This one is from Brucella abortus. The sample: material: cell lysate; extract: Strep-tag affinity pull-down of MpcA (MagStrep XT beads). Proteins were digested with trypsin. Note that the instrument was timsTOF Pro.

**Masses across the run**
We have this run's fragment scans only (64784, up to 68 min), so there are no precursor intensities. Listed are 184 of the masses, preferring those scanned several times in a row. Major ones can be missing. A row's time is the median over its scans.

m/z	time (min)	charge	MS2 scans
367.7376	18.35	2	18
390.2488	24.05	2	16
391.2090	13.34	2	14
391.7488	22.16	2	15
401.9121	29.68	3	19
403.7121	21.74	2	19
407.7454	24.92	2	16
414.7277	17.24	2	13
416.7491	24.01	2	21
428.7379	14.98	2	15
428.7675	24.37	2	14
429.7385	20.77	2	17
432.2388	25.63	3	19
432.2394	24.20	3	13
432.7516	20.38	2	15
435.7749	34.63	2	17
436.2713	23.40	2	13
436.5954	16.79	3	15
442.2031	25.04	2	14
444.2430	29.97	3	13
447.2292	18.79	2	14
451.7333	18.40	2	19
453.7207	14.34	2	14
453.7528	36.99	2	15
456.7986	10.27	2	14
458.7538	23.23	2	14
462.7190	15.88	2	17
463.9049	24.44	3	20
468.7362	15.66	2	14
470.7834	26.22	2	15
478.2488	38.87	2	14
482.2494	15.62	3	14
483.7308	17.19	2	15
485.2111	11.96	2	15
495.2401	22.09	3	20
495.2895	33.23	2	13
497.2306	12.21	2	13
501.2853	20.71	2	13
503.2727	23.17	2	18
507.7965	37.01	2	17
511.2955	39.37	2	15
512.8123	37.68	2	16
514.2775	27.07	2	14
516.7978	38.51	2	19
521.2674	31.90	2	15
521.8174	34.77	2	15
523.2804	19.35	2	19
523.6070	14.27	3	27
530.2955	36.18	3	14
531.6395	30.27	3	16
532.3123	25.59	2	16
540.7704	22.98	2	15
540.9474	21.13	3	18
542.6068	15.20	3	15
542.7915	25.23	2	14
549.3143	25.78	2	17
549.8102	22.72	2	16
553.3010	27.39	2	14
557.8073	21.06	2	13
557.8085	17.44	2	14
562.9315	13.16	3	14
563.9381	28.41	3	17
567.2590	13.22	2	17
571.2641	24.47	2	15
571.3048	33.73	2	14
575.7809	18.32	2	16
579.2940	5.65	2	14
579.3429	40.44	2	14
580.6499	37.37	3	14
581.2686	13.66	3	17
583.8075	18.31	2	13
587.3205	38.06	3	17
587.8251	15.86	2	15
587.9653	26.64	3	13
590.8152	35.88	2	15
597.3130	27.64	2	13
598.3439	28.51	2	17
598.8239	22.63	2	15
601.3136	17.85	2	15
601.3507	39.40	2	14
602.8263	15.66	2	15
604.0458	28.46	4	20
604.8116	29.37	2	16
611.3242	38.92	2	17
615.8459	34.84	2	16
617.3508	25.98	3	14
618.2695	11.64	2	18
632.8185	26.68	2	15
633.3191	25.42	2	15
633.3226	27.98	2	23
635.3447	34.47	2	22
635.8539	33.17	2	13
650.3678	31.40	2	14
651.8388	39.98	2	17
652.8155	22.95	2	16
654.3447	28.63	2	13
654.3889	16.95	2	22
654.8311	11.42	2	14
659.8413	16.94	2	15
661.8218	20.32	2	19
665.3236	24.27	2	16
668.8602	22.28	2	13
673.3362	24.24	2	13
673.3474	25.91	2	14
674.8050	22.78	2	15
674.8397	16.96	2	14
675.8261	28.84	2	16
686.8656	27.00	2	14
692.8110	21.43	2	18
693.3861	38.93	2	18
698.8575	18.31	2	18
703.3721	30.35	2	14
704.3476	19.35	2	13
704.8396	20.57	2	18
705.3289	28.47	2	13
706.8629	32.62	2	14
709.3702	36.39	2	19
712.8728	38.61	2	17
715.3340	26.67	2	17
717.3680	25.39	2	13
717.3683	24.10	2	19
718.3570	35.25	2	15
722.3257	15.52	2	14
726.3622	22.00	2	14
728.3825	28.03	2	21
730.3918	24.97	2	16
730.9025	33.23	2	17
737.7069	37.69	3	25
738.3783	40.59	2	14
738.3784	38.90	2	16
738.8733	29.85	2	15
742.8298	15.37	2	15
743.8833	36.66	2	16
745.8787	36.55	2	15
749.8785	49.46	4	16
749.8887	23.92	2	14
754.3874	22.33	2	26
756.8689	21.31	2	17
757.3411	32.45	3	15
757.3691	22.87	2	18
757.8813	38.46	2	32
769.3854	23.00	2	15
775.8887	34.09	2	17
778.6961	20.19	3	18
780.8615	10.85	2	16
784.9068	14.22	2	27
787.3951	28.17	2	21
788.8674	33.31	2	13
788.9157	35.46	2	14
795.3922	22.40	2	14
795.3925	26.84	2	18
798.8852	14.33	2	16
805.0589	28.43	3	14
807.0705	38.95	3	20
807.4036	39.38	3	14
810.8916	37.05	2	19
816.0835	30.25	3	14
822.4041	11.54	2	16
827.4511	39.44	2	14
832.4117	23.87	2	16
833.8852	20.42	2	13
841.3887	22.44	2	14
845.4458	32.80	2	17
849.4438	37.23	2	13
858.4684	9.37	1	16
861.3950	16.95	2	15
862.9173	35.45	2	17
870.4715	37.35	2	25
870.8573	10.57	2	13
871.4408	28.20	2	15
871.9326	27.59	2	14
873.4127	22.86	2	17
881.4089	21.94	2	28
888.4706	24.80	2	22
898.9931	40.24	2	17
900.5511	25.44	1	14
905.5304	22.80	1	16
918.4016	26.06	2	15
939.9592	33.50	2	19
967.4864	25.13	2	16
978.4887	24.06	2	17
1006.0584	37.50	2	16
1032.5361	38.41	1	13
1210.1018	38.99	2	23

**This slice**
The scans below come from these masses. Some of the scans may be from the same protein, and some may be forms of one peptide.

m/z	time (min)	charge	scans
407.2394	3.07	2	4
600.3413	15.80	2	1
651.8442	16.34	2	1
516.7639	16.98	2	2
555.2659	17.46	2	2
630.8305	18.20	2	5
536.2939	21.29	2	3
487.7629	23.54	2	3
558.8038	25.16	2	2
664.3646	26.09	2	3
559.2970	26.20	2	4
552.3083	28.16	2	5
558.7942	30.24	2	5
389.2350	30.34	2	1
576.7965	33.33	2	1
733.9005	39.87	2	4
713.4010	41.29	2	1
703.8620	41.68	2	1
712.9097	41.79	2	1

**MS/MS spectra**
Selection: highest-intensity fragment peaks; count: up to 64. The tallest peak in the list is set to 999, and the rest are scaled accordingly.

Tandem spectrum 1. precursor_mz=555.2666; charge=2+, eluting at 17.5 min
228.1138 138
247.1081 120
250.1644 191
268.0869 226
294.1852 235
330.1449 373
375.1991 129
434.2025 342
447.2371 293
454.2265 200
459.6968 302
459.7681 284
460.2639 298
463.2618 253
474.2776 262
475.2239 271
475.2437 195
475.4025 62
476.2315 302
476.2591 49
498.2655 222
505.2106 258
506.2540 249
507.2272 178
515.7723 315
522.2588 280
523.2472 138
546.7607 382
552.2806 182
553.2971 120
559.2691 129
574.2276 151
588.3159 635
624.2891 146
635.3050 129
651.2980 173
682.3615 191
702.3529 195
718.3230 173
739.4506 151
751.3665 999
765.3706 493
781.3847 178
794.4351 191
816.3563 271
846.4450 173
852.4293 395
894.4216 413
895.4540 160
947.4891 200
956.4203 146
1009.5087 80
Proposed peptide: GAETYIDNAR, probability 90%
Ion assignments:
ion	m/z
y4	475.2239
precursor-17^2	546.7607
y5	588.3159
b6	635.3050
y6	751.3665
y7	852.4293

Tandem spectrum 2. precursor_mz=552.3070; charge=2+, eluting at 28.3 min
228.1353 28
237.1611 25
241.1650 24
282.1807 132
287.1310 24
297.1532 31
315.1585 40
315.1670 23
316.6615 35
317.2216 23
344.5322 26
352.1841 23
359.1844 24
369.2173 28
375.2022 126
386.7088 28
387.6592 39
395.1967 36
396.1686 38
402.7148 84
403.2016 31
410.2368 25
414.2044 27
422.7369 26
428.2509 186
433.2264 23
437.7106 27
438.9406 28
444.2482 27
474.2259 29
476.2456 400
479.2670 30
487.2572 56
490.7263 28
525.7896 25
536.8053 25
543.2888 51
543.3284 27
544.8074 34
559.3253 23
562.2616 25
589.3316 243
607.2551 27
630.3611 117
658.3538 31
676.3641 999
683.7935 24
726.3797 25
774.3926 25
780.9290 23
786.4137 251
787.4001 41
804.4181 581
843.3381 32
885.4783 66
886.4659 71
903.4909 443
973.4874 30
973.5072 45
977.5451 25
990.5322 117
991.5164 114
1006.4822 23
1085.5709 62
Proposed peptide: LSVQSLTAER, probability 99%
Ion assignments:
ion	m/z
int. VQ	228.1353
b3-18	282.1807
int. SVQ	315.1670
y3	375.2022
y7^2	402.7148
b4-18	410.2368
b4	428.2509
y4	476.2456
y9-17^2	487.2572
y5	589.3316
y6-18	658.3538
y6	676.3641
y7-18	786.4137
y7-17	787.4001
y7	804.4181
y8-18	885.4783
y8-17	886.4659
y8	903.4909
y9-17	973.4874
y9	990.5322

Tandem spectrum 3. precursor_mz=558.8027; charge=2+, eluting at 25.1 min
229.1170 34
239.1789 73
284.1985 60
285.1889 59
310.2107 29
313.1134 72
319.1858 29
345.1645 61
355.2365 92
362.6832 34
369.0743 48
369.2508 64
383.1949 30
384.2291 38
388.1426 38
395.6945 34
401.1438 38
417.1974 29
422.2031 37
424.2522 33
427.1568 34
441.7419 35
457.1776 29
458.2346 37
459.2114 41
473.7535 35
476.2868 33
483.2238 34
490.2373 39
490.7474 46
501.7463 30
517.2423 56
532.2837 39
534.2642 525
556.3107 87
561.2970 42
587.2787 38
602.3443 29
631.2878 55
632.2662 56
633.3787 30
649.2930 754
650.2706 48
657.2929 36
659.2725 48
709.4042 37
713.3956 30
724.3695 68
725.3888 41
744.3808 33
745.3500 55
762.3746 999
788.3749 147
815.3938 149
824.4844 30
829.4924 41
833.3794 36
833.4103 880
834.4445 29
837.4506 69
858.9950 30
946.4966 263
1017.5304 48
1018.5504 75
Proposed peptide: VALALDTNGSR, probability 99%
Ion assignments:
ion	m/z
int. LD	229.1170
b3	284.1985
b4	355.2365
int. ALAL	369.2508
y9^2	473.7535
y5-17	517.2423
y5	534.2642
y6-18	631.2878
y6-17	632.2662
y6	649.2930
y7-17	745.3500
y7	762.3746
y8-18	815.3938
y8	833.4103
b9-18	837.4506
y9	946.4966
y10	1017.5304

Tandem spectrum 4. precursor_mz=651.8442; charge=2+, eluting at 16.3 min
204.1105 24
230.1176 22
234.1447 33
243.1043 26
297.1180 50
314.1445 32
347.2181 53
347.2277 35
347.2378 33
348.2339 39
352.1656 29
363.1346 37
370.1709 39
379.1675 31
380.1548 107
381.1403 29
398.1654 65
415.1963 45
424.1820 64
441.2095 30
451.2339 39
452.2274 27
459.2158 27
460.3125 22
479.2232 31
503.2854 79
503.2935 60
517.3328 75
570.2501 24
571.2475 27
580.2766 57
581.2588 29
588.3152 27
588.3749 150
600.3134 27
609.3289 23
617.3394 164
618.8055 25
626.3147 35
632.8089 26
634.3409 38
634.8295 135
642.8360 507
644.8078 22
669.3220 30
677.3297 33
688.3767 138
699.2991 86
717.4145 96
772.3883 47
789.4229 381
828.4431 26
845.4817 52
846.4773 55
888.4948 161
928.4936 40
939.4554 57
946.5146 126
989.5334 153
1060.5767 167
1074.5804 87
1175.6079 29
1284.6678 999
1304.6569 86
Proposed peptide: QNATVTANASGIR, probability 99%
Ion assignments:
ion	m/z
b2	243.1043
b3-17	297.1180
b3	314.1445
b4-17	398.1654
b4	415.1963
y5	503.2935
y6-17	600.3134
y6	617.3394
precursor-18^2	642.8360
b7-17	669.3220
y7	688.3767
y8-17	772.3883
y8	789.4229
y9	888.4948
y10	989.5334
y11	1060.5767
Likely co-fragmented peptide: QTQTQEAGIISK, 2+, precursor 652.35. Ions: y2 234.1447, y3 347.2277, y4 460.3125, y5 517.3328, y6 588.3749, y7 717.4145, y10 1074.5804

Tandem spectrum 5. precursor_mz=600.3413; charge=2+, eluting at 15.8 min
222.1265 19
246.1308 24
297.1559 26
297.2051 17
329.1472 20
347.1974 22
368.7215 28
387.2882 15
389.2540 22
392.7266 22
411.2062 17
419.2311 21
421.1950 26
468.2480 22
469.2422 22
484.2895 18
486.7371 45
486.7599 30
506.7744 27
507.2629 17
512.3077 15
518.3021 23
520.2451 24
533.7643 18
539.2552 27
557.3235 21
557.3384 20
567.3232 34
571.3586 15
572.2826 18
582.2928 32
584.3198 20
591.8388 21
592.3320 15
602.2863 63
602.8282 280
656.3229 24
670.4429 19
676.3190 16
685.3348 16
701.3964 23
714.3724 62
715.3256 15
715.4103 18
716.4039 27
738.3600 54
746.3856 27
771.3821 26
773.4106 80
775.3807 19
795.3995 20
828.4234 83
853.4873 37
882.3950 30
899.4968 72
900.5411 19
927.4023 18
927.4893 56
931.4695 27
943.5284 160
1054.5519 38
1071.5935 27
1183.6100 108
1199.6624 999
Proposed peptide: KQGLGALNAEAK, probability 90%
Ion assignments:
ion	m/z
b3-17	297.1559
y3	347.1974
b5	484.2895
precursor-17^2	591.8388
y7	716.4039
y8	773.4106
b9	853.4873
y10	943.5284
y11-17	1054.5519
y11	1071.5935

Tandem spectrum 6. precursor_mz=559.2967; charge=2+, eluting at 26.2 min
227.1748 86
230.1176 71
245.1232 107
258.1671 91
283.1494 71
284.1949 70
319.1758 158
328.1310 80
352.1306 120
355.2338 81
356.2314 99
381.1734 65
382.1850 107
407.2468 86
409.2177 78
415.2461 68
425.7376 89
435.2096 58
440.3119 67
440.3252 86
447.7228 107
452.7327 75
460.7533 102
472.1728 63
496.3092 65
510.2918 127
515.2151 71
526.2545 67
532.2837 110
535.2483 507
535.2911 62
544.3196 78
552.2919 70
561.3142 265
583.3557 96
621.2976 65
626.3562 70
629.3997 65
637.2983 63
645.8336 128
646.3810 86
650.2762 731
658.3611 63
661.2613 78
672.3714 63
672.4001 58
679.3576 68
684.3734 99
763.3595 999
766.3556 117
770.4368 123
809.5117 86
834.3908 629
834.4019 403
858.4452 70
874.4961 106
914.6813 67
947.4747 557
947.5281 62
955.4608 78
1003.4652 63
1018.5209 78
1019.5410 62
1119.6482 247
Compared with scan 3, this peptide measures about 0.99 Da heavier. The peaks in common include that scan's b3 and b4. Moved by the same mass: that scan's y5 to 535.2483, y6 to 650.2762, y7 to 763.3595, y8 to 834.3908, y9 to 947.4747.
Proposed peptide: VALALDTN(deam)GSR, probability 98%
Ion assignments:
ion	m/z
y2-17	245.1232
b3	284.1949
y3	319.1758
b4	355.2338
y7^2	382.1850
y5	535.2483
b6	583.3557
y6	650.2762
y7	763.3595
y8	834.3908
y9	947.4747
y10	1018.5209

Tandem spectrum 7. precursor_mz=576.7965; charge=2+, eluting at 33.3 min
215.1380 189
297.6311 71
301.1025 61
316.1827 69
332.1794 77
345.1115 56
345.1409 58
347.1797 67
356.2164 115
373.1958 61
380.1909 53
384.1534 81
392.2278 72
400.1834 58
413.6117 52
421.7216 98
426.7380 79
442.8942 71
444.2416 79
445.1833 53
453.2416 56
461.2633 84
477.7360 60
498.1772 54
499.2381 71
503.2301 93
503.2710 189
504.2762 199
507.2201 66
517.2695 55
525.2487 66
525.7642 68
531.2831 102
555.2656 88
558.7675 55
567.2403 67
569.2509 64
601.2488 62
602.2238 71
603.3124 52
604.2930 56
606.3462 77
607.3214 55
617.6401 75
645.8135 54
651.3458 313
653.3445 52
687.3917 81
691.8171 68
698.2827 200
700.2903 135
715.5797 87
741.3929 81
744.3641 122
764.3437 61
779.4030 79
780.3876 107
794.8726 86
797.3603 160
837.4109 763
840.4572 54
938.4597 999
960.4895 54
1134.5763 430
Proposed peptide: TLTGEFTLDR, probability 99%
Ion assignments:
ion	m/z
b2	215.1380
b3	316.1827
y4	504.2762
y9-18^2	517.2695
y5	651.3458
y6	780.3876
y7	837.4109
y8	938.4597

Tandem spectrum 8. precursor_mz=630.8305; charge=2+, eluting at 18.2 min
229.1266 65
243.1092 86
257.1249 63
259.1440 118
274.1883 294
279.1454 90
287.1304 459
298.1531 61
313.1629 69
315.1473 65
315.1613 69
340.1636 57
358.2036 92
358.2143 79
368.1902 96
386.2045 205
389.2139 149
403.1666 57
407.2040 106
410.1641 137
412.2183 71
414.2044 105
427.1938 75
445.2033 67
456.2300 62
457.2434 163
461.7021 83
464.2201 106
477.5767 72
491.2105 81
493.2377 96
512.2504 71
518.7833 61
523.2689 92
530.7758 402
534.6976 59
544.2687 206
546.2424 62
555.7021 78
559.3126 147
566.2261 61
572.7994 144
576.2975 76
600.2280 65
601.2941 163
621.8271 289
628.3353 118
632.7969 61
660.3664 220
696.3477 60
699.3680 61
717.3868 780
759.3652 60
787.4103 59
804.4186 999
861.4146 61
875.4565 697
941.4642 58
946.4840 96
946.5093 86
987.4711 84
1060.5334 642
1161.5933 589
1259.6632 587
Proposed peptide: VTGGAASGTGIDVR, probability 99%
Ion assignments:
ion	m/z
int. GGAA	257.1249
y2	274.1883
b4	315.1613
b5-18	368.1902
b5	386.2045
y3	389.2139
b6	457.2434
y12^2	530.7758
b7	544.2687
y5	559.3126
b8	601.2941
precursor-18^2	621.8271
y6	660.3664
y7-18	699.3680
y7	717.3868
b10	759.3652
y8	804.4186
y9	875.4565
y10	946.4840
b12	987.4711
y12	1060.5334
y13	1161.5933

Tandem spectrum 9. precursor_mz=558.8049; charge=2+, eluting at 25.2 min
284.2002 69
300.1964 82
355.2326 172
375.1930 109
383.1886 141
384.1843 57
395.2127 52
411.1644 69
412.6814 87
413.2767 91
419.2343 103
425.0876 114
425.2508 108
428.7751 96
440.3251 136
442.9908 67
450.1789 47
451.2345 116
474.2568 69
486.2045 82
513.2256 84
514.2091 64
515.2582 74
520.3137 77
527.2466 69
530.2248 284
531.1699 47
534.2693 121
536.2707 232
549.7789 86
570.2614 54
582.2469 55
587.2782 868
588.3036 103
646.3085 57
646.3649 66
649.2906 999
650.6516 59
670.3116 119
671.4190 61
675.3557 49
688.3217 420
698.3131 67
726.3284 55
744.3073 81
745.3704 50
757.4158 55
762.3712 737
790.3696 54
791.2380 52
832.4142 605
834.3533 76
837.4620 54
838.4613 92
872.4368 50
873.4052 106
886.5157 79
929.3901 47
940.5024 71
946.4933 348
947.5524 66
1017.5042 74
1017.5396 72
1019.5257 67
The same precursor as scan 3 and at about the same time. Shared peaks include scan 3's b3, b4, y5, y6, y7, y9 and y10.
Proposed peptide: VALALDTNGSR, probability 99%
Ion assignments:
ion	m/z
b3	284.2002
b4	355.2326
y5	534.2693
y6	649.2906
y7	762.3712
b9-18	837.4620
y9	946.4933
y10	1017.5396

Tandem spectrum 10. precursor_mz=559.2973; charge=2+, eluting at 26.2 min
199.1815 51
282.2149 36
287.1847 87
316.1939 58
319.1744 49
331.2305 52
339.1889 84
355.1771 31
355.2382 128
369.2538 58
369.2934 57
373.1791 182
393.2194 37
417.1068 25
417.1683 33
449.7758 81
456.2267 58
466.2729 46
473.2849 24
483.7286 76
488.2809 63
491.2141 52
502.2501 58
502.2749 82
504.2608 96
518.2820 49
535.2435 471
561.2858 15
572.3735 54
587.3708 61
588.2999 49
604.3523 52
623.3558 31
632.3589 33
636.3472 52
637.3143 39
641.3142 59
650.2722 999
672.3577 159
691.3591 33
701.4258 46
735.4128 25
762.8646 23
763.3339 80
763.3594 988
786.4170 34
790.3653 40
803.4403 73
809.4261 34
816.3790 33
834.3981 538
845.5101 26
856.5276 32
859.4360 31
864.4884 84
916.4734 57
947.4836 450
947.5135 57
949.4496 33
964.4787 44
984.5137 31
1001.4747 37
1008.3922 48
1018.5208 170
Same precursor as scan 6 and at about the same time. The peaks in common include scan 6's b4, y3, y5, y6, y7, y8, y9 and y10.
Proposed peptide: VALALDTN(deam)GSR, probability 98%
Ion assignments:
ion	m/z
y3	319.1744
b4	355.2382
int. ALAL	369.2538
y7-18^2	373.1791
y4-17	417.1683
y5	535.2435
y6	650.2722
y7	763.3594
y8-18	816.3790
y8	834.3981
y9	947.4836
y10	1018.5208

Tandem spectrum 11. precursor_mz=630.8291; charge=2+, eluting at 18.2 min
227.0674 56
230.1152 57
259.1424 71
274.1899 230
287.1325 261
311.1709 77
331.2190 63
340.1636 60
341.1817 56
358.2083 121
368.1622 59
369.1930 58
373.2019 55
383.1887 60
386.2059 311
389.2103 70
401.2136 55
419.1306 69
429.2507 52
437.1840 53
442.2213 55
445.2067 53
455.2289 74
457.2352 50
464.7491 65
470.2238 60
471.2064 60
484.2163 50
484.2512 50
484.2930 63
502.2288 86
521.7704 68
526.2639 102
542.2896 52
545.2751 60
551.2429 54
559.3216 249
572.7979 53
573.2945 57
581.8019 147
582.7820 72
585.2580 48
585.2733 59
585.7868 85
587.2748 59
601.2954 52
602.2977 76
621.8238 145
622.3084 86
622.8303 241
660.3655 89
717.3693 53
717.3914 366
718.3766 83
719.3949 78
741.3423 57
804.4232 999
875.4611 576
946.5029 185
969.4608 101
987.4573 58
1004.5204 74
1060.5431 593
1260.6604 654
The same precursor as scan 8 and at about the same time. Shared peaks include that scan's y3, y5, y6, y7, y8, y9, y10 and y12.
Proposed peptide: VTGGAASGTGIDVR, probability 99%
Ion assignments:
ion	m/z
int. AAS	230.1152
y2	274.1899
a5	358.2083
b5	386.2059
y3	389.2103
b6	457.2352
y10-18^2	464.7491
y4-18	484.2930
y12-18^2	521.7704
b7-18	526.2639
y5-17	542.2896
y5	559.3216
b8	601.2954
precursor-18^2	621.8238
precursor-17^2	622.3084
y6	660.3655
y7	717.3914
b10-18	741.3423
y8	804.4232
y9	875.4611
y10	946.5029
b12-18	969.4608
b12	987.4573
y12	1060.5431
precursor	1260.6604

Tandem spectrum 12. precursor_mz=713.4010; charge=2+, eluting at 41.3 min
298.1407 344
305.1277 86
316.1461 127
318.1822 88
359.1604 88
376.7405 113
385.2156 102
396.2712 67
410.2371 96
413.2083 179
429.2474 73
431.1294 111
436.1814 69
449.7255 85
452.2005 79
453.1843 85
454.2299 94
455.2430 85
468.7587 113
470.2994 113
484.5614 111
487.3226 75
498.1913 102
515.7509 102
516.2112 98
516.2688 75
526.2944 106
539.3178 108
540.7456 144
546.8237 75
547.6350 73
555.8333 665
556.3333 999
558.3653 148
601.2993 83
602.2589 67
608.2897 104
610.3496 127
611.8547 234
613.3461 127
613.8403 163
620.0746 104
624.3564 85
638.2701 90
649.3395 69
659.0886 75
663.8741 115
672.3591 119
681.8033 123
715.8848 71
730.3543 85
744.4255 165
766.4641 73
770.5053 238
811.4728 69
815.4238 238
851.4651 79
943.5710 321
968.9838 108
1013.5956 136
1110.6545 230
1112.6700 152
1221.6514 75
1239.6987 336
Proposed peptide: VSEPAN(deam)GIVANLLK, probability 90%
Ion assignments:
ion	m/z
b3-18	298.1407
b3	316.1461
b4	413.2083
int. PAN(deam)GI	454.2299
y4-17	470.2994
y4	487.3226
y11^2	555.8333
y5	558.3653
b7-18	638.2701
y13^2	663.8741
y7	770.5053
y10	1013.5956
y11	1110.6545
y12	1239.6987

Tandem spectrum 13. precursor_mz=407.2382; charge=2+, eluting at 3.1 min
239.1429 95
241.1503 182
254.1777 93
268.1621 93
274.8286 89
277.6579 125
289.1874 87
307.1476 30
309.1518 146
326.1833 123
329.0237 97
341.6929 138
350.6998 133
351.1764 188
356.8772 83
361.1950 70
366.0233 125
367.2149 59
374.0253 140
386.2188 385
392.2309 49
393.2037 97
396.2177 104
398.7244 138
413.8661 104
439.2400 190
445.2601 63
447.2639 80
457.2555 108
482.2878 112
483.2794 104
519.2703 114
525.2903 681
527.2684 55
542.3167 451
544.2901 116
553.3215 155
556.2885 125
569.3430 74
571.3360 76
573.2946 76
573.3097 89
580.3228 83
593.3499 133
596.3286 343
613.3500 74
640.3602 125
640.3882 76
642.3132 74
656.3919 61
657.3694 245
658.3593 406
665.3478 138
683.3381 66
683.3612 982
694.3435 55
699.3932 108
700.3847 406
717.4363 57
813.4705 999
Proposed peptide: LSAPNRR, probability 75% or anything else, probability 25%
Ion assignments:
ion	m/z
y6-18^2	341.6929
y6^2	350.6998
precursor-17^2	398.7244
int. APNR	439.2400
y3	445.2601
y4-17	525.2903
y4	542.3167
y5-17	596.3286
y5	613.3500
y6-17	683.3612
y6	700.3847
precursor	813.4705

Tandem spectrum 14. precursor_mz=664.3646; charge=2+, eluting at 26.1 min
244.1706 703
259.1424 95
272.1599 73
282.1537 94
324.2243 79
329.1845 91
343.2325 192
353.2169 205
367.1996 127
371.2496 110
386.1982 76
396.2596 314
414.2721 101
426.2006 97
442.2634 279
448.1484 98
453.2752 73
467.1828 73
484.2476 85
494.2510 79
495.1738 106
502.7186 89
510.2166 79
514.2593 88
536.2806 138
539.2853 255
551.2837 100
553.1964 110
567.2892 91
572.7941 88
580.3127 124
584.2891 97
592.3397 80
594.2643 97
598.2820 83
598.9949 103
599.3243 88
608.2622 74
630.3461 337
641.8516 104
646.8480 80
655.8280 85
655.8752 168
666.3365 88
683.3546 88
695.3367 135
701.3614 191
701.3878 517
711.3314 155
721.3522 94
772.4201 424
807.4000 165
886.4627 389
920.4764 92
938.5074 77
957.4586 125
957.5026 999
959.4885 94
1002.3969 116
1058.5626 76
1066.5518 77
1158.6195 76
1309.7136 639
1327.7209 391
Proposed peptide: IGTVANAAGSLEPK, probability 90%
Ion assignments:
ion	m/z
b3	272.1599
int. GTVA	329.1845
b4-18	353.2169
a5	414.2721
b5	442.2634
b6-17	539.2853
y6	630.3461
y7	701.3878
y8	772.4201
y9	886.4627
b11-17	938.5074
y10	957.5026
b12-18	1066.5518
precursor	1327.7209

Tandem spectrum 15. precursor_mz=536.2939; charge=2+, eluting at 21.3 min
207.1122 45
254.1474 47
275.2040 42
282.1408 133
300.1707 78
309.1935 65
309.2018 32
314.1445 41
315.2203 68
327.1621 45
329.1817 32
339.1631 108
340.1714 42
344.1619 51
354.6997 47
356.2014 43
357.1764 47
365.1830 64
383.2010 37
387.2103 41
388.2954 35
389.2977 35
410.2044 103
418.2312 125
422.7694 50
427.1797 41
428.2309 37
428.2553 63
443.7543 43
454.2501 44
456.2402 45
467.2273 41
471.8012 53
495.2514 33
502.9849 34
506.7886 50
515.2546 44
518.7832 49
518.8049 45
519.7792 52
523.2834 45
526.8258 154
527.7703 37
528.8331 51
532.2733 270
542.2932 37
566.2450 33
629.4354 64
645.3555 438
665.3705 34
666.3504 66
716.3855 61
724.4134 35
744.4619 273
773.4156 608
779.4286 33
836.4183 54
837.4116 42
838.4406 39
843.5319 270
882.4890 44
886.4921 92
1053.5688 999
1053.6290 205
Proposed peptide: QGLGALNAEAK, probability 99%
Ion assignments:
ion	m/z
b3-17	282.1408
y3-18	329.1817
b4-17	339.1631
y8^2	387.2103
b5-17	410.2044
y4	418.2312
y9^2	443.7543
y5-17	515.2546
b6-17	523.2834
y5	532.2733
y6	645.3555
y7	716.3855
y8	773.4156
b9-18	836.4183
b9-17	837.4116
y9	886.4921

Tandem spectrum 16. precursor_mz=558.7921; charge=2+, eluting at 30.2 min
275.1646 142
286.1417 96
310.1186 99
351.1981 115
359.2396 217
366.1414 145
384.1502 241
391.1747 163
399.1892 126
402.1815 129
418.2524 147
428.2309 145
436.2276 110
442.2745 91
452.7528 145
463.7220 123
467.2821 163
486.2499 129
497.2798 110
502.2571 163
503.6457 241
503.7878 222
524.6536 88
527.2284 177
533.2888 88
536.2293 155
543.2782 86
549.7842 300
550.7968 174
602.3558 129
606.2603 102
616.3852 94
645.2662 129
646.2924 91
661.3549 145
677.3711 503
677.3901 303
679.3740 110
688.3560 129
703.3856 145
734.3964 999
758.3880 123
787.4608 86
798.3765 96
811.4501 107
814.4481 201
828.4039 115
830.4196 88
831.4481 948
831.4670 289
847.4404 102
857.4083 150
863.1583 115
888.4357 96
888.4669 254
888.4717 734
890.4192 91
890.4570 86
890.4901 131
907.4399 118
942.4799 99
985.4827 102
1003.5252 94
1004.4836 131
Proposed peptide: LDGPGGNFALR, probability 99%
Ion assignments:
ion	m/z
b3	286.1417
y3	359.2396
y9-17^2	436.2276
y10^2	502.2571
precursor-18^2	549.7842
y6	677.3711
y7	734.3964
y8	831.4481
y9	888.4669
b10	942.4799
y10-18	985.4827

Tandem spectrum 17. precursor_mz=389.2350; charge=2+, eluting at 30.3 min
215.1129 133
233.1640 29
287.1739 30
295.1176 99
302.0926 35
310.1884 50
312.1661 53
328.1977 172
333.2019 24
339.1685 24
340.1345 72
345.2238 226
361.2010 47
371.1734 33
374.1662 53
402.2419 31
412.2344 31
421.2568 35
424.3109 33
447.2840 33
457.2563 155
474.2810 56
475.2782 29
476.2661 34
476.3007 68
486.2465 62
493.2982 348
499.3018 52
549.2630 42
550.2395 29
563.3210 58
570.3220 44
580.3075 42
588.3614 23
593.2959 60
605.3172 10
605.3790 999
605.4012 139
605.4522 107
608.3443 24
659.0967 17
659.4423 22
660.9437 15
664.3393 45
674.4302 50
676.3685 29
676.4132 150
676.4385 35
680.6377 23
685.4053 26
Proposed peptide: TALFLGR, probability 80% or anything else, probability 20%
Ion assignments:
ion	m/z
y2-17	215.1129
y3-17	328.1977
y3	345.2238
y4-18	474.2810
y5-17	588.3614
y5	605.3790
y6	676.4132

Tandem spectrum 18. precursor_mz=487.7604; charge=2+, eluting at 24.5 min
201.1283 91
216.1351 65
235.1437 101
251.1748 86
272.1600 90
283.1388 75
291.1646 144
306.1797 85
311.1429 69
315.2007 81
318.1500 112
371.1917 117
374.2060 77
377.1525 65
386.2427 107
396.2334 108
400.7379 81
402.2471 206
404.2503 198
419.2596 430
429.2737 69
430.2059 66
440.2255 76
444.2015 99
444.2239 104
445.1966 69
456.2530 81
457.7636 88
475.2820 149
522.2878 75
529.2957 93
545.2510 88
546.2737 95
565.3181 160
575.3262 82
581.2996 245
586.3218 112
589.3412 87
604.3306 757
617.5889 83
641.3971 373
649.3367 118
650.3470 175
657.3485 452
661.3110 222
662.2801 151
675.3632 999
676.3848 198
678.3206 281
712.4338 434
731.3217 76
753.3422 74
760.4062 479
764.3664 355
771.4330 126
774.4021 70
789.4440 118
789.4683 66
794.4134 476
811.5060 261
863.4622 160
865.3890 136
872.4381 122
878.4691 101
Proposed peptide: ADIAEALGSK, probability 99%
Ion assignments:
ion	m/z
y2-18	216.1351
a3	272.1600
y3	291.1646
b4	371.1917
y4-18	386.2427
y4	404.2503
y5	475.2820
y6-18	586.3218
y6	604.3306
y7-18	657.3485
y7	675.3632
y8-17	771.4330
Likely co-fragmented peptide: YVAVLNPAK, 2+, precursor 487.79. Ions: y3 315.2007, y6 641.3971, y7 712.4338, y8 811.5060

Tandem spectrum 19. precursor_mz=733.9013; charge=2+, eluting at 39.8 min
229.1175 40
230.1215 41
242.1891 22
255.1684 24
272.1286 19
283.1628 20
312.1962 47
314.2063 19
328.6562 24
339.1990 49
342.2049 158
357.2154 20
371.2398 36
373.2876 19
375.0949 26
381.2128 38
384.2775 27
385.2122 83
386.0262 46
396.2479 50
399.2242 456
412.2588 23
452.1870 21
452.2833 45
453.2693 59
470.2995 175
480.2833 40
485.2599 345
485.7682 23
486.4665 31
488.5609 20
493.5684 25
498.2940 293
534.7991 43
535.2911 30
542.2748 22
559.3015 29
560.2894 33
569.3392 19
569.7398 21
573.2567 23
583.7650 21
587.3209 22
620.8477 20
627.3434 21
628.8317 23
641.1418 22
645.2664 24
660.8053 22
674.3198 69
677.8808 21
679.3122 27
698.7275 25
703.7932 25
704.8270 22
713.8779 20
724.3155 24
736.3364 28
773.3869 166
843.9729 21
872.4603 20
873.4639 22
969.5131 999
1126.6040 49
Proposed peptide: DLLGVPVVDGNAAAR, probability 99%
Ion assignments:
ion	m/z
b2	229.1175
a3	314.2063
y7-18^2	328.6562
b3	342.2049
b4-18	381.2128
b4	399.2242
a5	470.2995
b5-18	480.2833
y10^2	485.2599
b5	498.2940
y11^2	534.7991
y6-17	542.2748
y6	559.3015
y7	674.3198
y8	773.3869
y9	872.4603
y9 iso1	873.4639
y10	969.5131

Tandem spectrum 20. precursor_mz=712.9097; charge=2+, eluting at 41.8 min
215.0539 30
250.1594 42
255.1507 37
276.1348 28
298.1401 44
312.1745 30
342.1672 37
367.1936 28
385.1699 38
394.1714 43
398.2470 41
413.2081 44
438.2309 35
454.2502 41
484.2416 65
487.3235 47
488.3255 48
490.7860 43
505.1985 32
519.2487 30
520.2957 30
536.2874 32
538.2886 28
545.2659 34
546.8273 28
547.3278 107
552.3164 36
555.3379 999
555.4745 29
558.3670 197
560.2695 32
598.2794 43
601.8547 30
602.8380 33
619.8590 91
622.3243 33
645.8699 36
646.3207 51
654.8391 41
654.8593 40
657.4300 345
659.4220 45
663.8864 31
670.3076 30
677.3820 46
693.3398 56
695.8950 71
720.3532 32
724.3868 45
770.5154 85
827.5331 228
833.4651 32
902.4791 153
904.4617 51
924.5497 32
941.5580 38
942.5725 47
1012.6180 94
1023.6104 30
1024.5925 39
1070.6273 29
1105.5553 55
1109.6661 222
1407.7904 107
Compared with scan 12, the neutral mass is about 0.98 Da lighter. The peaks in common include scan 12's b4, y4, y5 and y7. Shifted by that mass, divided by the ion's charge: scan 12's y10 to 1012.6180, y11 to 1109.6661, y11^2 to 555.3379.
Proposed peptide: VSEPANGIVANLLK, probability 99%
Ion assignments:
ion	m/z
b3-18	298.1401
int. SEPA	385.1699
b4	413.2081
b5	484.2416
y4	487.3235
y11-17^2	546.8273
int. PANGIV	552.3164
y11^2	555.3379
y5	558.3670
b6	598.2794
y12^2	619.8590
y13-17^2	654.8593
y6	657.4300
y7	770.5154
y8	827.5331
y9-17	924.5497
y10	1012.6180
y11	1109.6661

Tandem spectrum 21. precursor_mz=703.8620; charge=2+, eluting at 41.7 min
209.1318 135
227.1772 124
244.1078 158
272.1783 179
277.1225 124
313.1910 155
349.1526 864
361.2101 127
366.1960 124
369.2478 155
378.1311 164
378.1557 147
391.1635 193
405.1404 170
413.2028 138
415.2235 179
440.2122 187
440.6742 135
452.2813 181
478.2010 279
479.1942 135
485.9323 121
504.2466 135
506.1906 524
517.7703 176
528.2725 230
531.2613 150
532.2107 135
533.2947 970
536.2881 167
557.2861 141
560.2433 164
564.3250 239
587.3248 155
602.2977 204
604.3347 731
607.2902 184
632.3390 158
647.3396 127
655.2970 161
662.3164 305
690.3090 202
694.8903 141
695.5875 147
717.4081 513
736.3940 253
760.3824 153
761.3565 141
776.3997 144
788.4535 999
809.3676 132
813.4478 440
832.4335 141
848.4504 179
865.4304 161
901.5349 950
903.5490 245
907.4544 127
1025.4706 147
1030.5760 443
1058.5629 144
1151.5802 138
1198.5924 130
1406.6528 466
Proposed peptide: DGGFELALATADVK, probability 99%
Ion assignments:
ion	m/z
y3	361.2101
int. LALA	369.2478
int. GGFE	391.1635
y4-17	415.2235
b5	506.1906
y5	533.2947
y6	604.3347
a7	662.3164
b7	690.3090
y7	717.4081
y8	788.4535
y9	901.5349
y10	1030.5760

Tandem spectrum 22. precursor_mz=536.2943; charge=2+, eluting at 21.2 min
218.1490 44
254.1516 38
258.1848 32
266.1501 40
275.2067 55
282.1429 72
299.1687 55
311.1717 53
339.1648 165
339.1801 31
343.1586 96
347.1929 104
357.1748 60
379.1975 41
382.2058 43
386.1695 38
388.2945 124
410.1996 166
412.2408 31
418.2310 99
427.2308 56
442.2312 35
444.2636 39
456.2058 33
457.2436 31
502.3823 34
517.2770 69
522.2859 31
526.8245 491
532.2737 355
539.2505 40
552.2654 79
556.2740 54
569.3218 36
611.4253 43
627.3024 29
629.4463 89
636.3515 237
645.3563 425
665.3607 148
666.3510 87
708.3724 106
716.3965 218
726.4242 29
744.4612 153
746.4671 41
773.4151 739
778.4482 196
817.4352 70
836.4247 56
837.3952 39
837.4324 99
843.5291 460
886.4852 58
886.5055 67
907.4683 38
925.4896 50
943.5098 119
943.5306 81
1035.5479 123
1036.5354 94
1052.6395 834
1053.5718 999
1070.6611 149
The same precursor as scan 15 and at about the same time. The peaks in common include scan 15's y4, y5, y6, y7, y8 and y9.
Proposed peptide: QGLGALNAEAK, probability 99%
Ion assignments:
ion	m/z
y2	218.1490
b3-17	282.1429
b3	299.1687
b4-17	339.1648
y3	347.1929
int. NAEA	386.1695
b5-17	410.1996
y4	418.2310
b5	427.2308
y5	532.2737
b7-18	636.3515
y6	645.3563
b8-17	708.3724
y7	716.3965
y8	773.4151
b9-18	836.4247
y9	886.5055
b10-18	907.4683
b10	925.4896
y10	943.5306
Likely co-fragmented peptide: QVVDQLIKK, 2+, precursor 535.83. Ions: y2 275.2067, y3 388.2945, b4 442.2312, y6 744.4612, y7 843.5291

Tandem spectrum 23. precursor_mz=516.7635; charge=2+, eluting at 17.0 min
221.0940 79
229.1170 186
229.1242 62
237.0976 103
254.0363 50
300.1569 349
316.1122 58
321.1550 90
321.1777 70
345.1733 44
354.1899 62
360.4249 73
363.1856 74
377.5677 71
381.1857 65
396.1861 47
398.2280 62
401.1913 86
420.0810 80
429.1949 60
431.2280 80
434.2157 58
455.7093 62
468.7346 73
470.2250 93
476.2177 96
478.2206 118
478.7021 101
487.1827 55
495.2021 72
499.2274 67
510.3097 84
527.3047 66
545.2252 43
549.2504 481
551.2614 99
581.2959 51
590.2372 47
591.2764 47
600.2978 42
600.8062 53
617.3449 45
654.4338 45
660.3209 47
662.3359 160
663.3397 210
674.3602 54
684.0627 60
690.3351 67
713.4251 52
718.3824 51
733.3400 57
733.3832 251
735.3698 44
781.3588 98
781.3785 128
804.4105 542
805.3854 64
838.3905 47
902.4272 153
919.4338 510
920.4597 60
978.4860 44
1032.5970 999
Proposed peptide: IDAAIADESK, probability 99%
Ion assignments:
ion	m/z
b2	229.1170
b3	300.1569
int. ADE	316.1122
y3-18	345.1733
y3	363.1856
int. IADE	429.1949
y4	478.2206
y5	549.2504
y6	662.3359
y7	733.3832
b8-18	781.3785
y8	804.4105
y9-17	902.4272
y9	919.4338

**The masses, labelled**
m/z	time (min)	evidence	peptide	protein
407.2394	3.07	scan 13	LSAPNRR (uncertain)	Translocation and assembly module TamB C-terminal domain-containing protein (Q57FW7), if the peptide is right
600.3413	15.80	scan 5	KQGLGALNAEAK	Translocation and assembly module TamB C-terminal domain-containing protein (Q57FW7)
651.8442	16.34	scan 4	QNATVTANASGIR	Translocation and assembly module TamB C-terminal domain-containing protein (Q57FW7)
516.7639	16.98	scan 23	IDAAIADESK	Translocation and assembly module TamB C-terminal domain-containing protein (Q57FW7)
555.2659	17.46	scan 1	GAETYIDNAR	Translocation and assembly module TamB C-terminal domain-containing protein (Q57FW7)
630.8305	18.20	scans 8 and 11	VTGGAASGTGIDVR	Translocation and assembly module TamB C-terminal domain-containing protein (Q57FW7)
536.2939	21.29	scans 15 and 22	QGLGALNAEAK	Translocation and assembly module TamB C-terminal domain-containing protein (Q57FW7)
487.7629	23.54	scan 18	ADIAEALGSK	Translocation and assembly module TamB C-terminal domain-containing protein (Q57FW7)
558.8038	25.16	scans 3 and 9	VALALDTNGSR	Translocation and assembly module TamB C-terminal domain-containing protein (Q57FW7)
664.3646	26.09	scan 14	IGTVANAAGSLEPK	Translocation and assembly module TamB C-terminal domain-containing protein (Q57FW7)
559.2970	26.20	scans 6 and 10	VALALDTN(deam)GSR	Translocation and assembly module TamB C-terminal domain-containing protein (Q57FW7)
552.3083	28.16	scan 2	LSVQSLTAER	Translocation and assembly module TamB C-terminal domain-containing protein (Q57FW7)
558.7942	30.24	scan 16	LDGPGGNFALR	Translocation and assembly module TamB C-terminal domain-containing protein (Q57FW7)
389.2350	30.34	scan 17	TALFLGR (uncertain)	Translocation and assembly module TamB C-terminal domain-containing protein (Q57FW7), if the peptide is right
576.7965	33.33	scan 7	TLTGEFTLDR	Translocation and assembly module TamB C-terminal domain-containing protein (Q57FW7)
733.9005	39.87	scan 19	DLLGVPVVDGNAAAR	Translocation and assembly module TamB C-terminal domain-containing protein (Q57FW7)
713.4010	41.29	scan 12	VSEPAN(deam)GIVANLLK	Translocation and assembly module TamB C-terminal domain-containing protein (Q57FW7)
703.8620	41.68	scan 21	DGGFELALATADVK	Translocation and assembly module TamB C-terminal domain-containing protein (Q57FW7)
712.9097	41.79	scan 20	VSEPANGIVANLLK	Translocation and assembly module TamB C-terminal domain-containing protein (Q57FW7)

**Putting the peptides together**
- Scans 1, 2, 3, 4, 5, 6, 7, 8, 9, 10, 11, 12, 14, 15, 16, 18, 19, 20, 21, 22 and 23: 15 peptides of Translocation and assembly module TamB C-terminal domain-containing protein (BruAb1_0049, Q57FW7). These scans cover residues 123-132, 207-217, 233-246, 268-288, 368-377, 386-395, 462-471, 783-795, 812-826, 859-886, 989-1000 and 1014-1027 of its 1579 residues. Scans 13 and 17 may belong here too.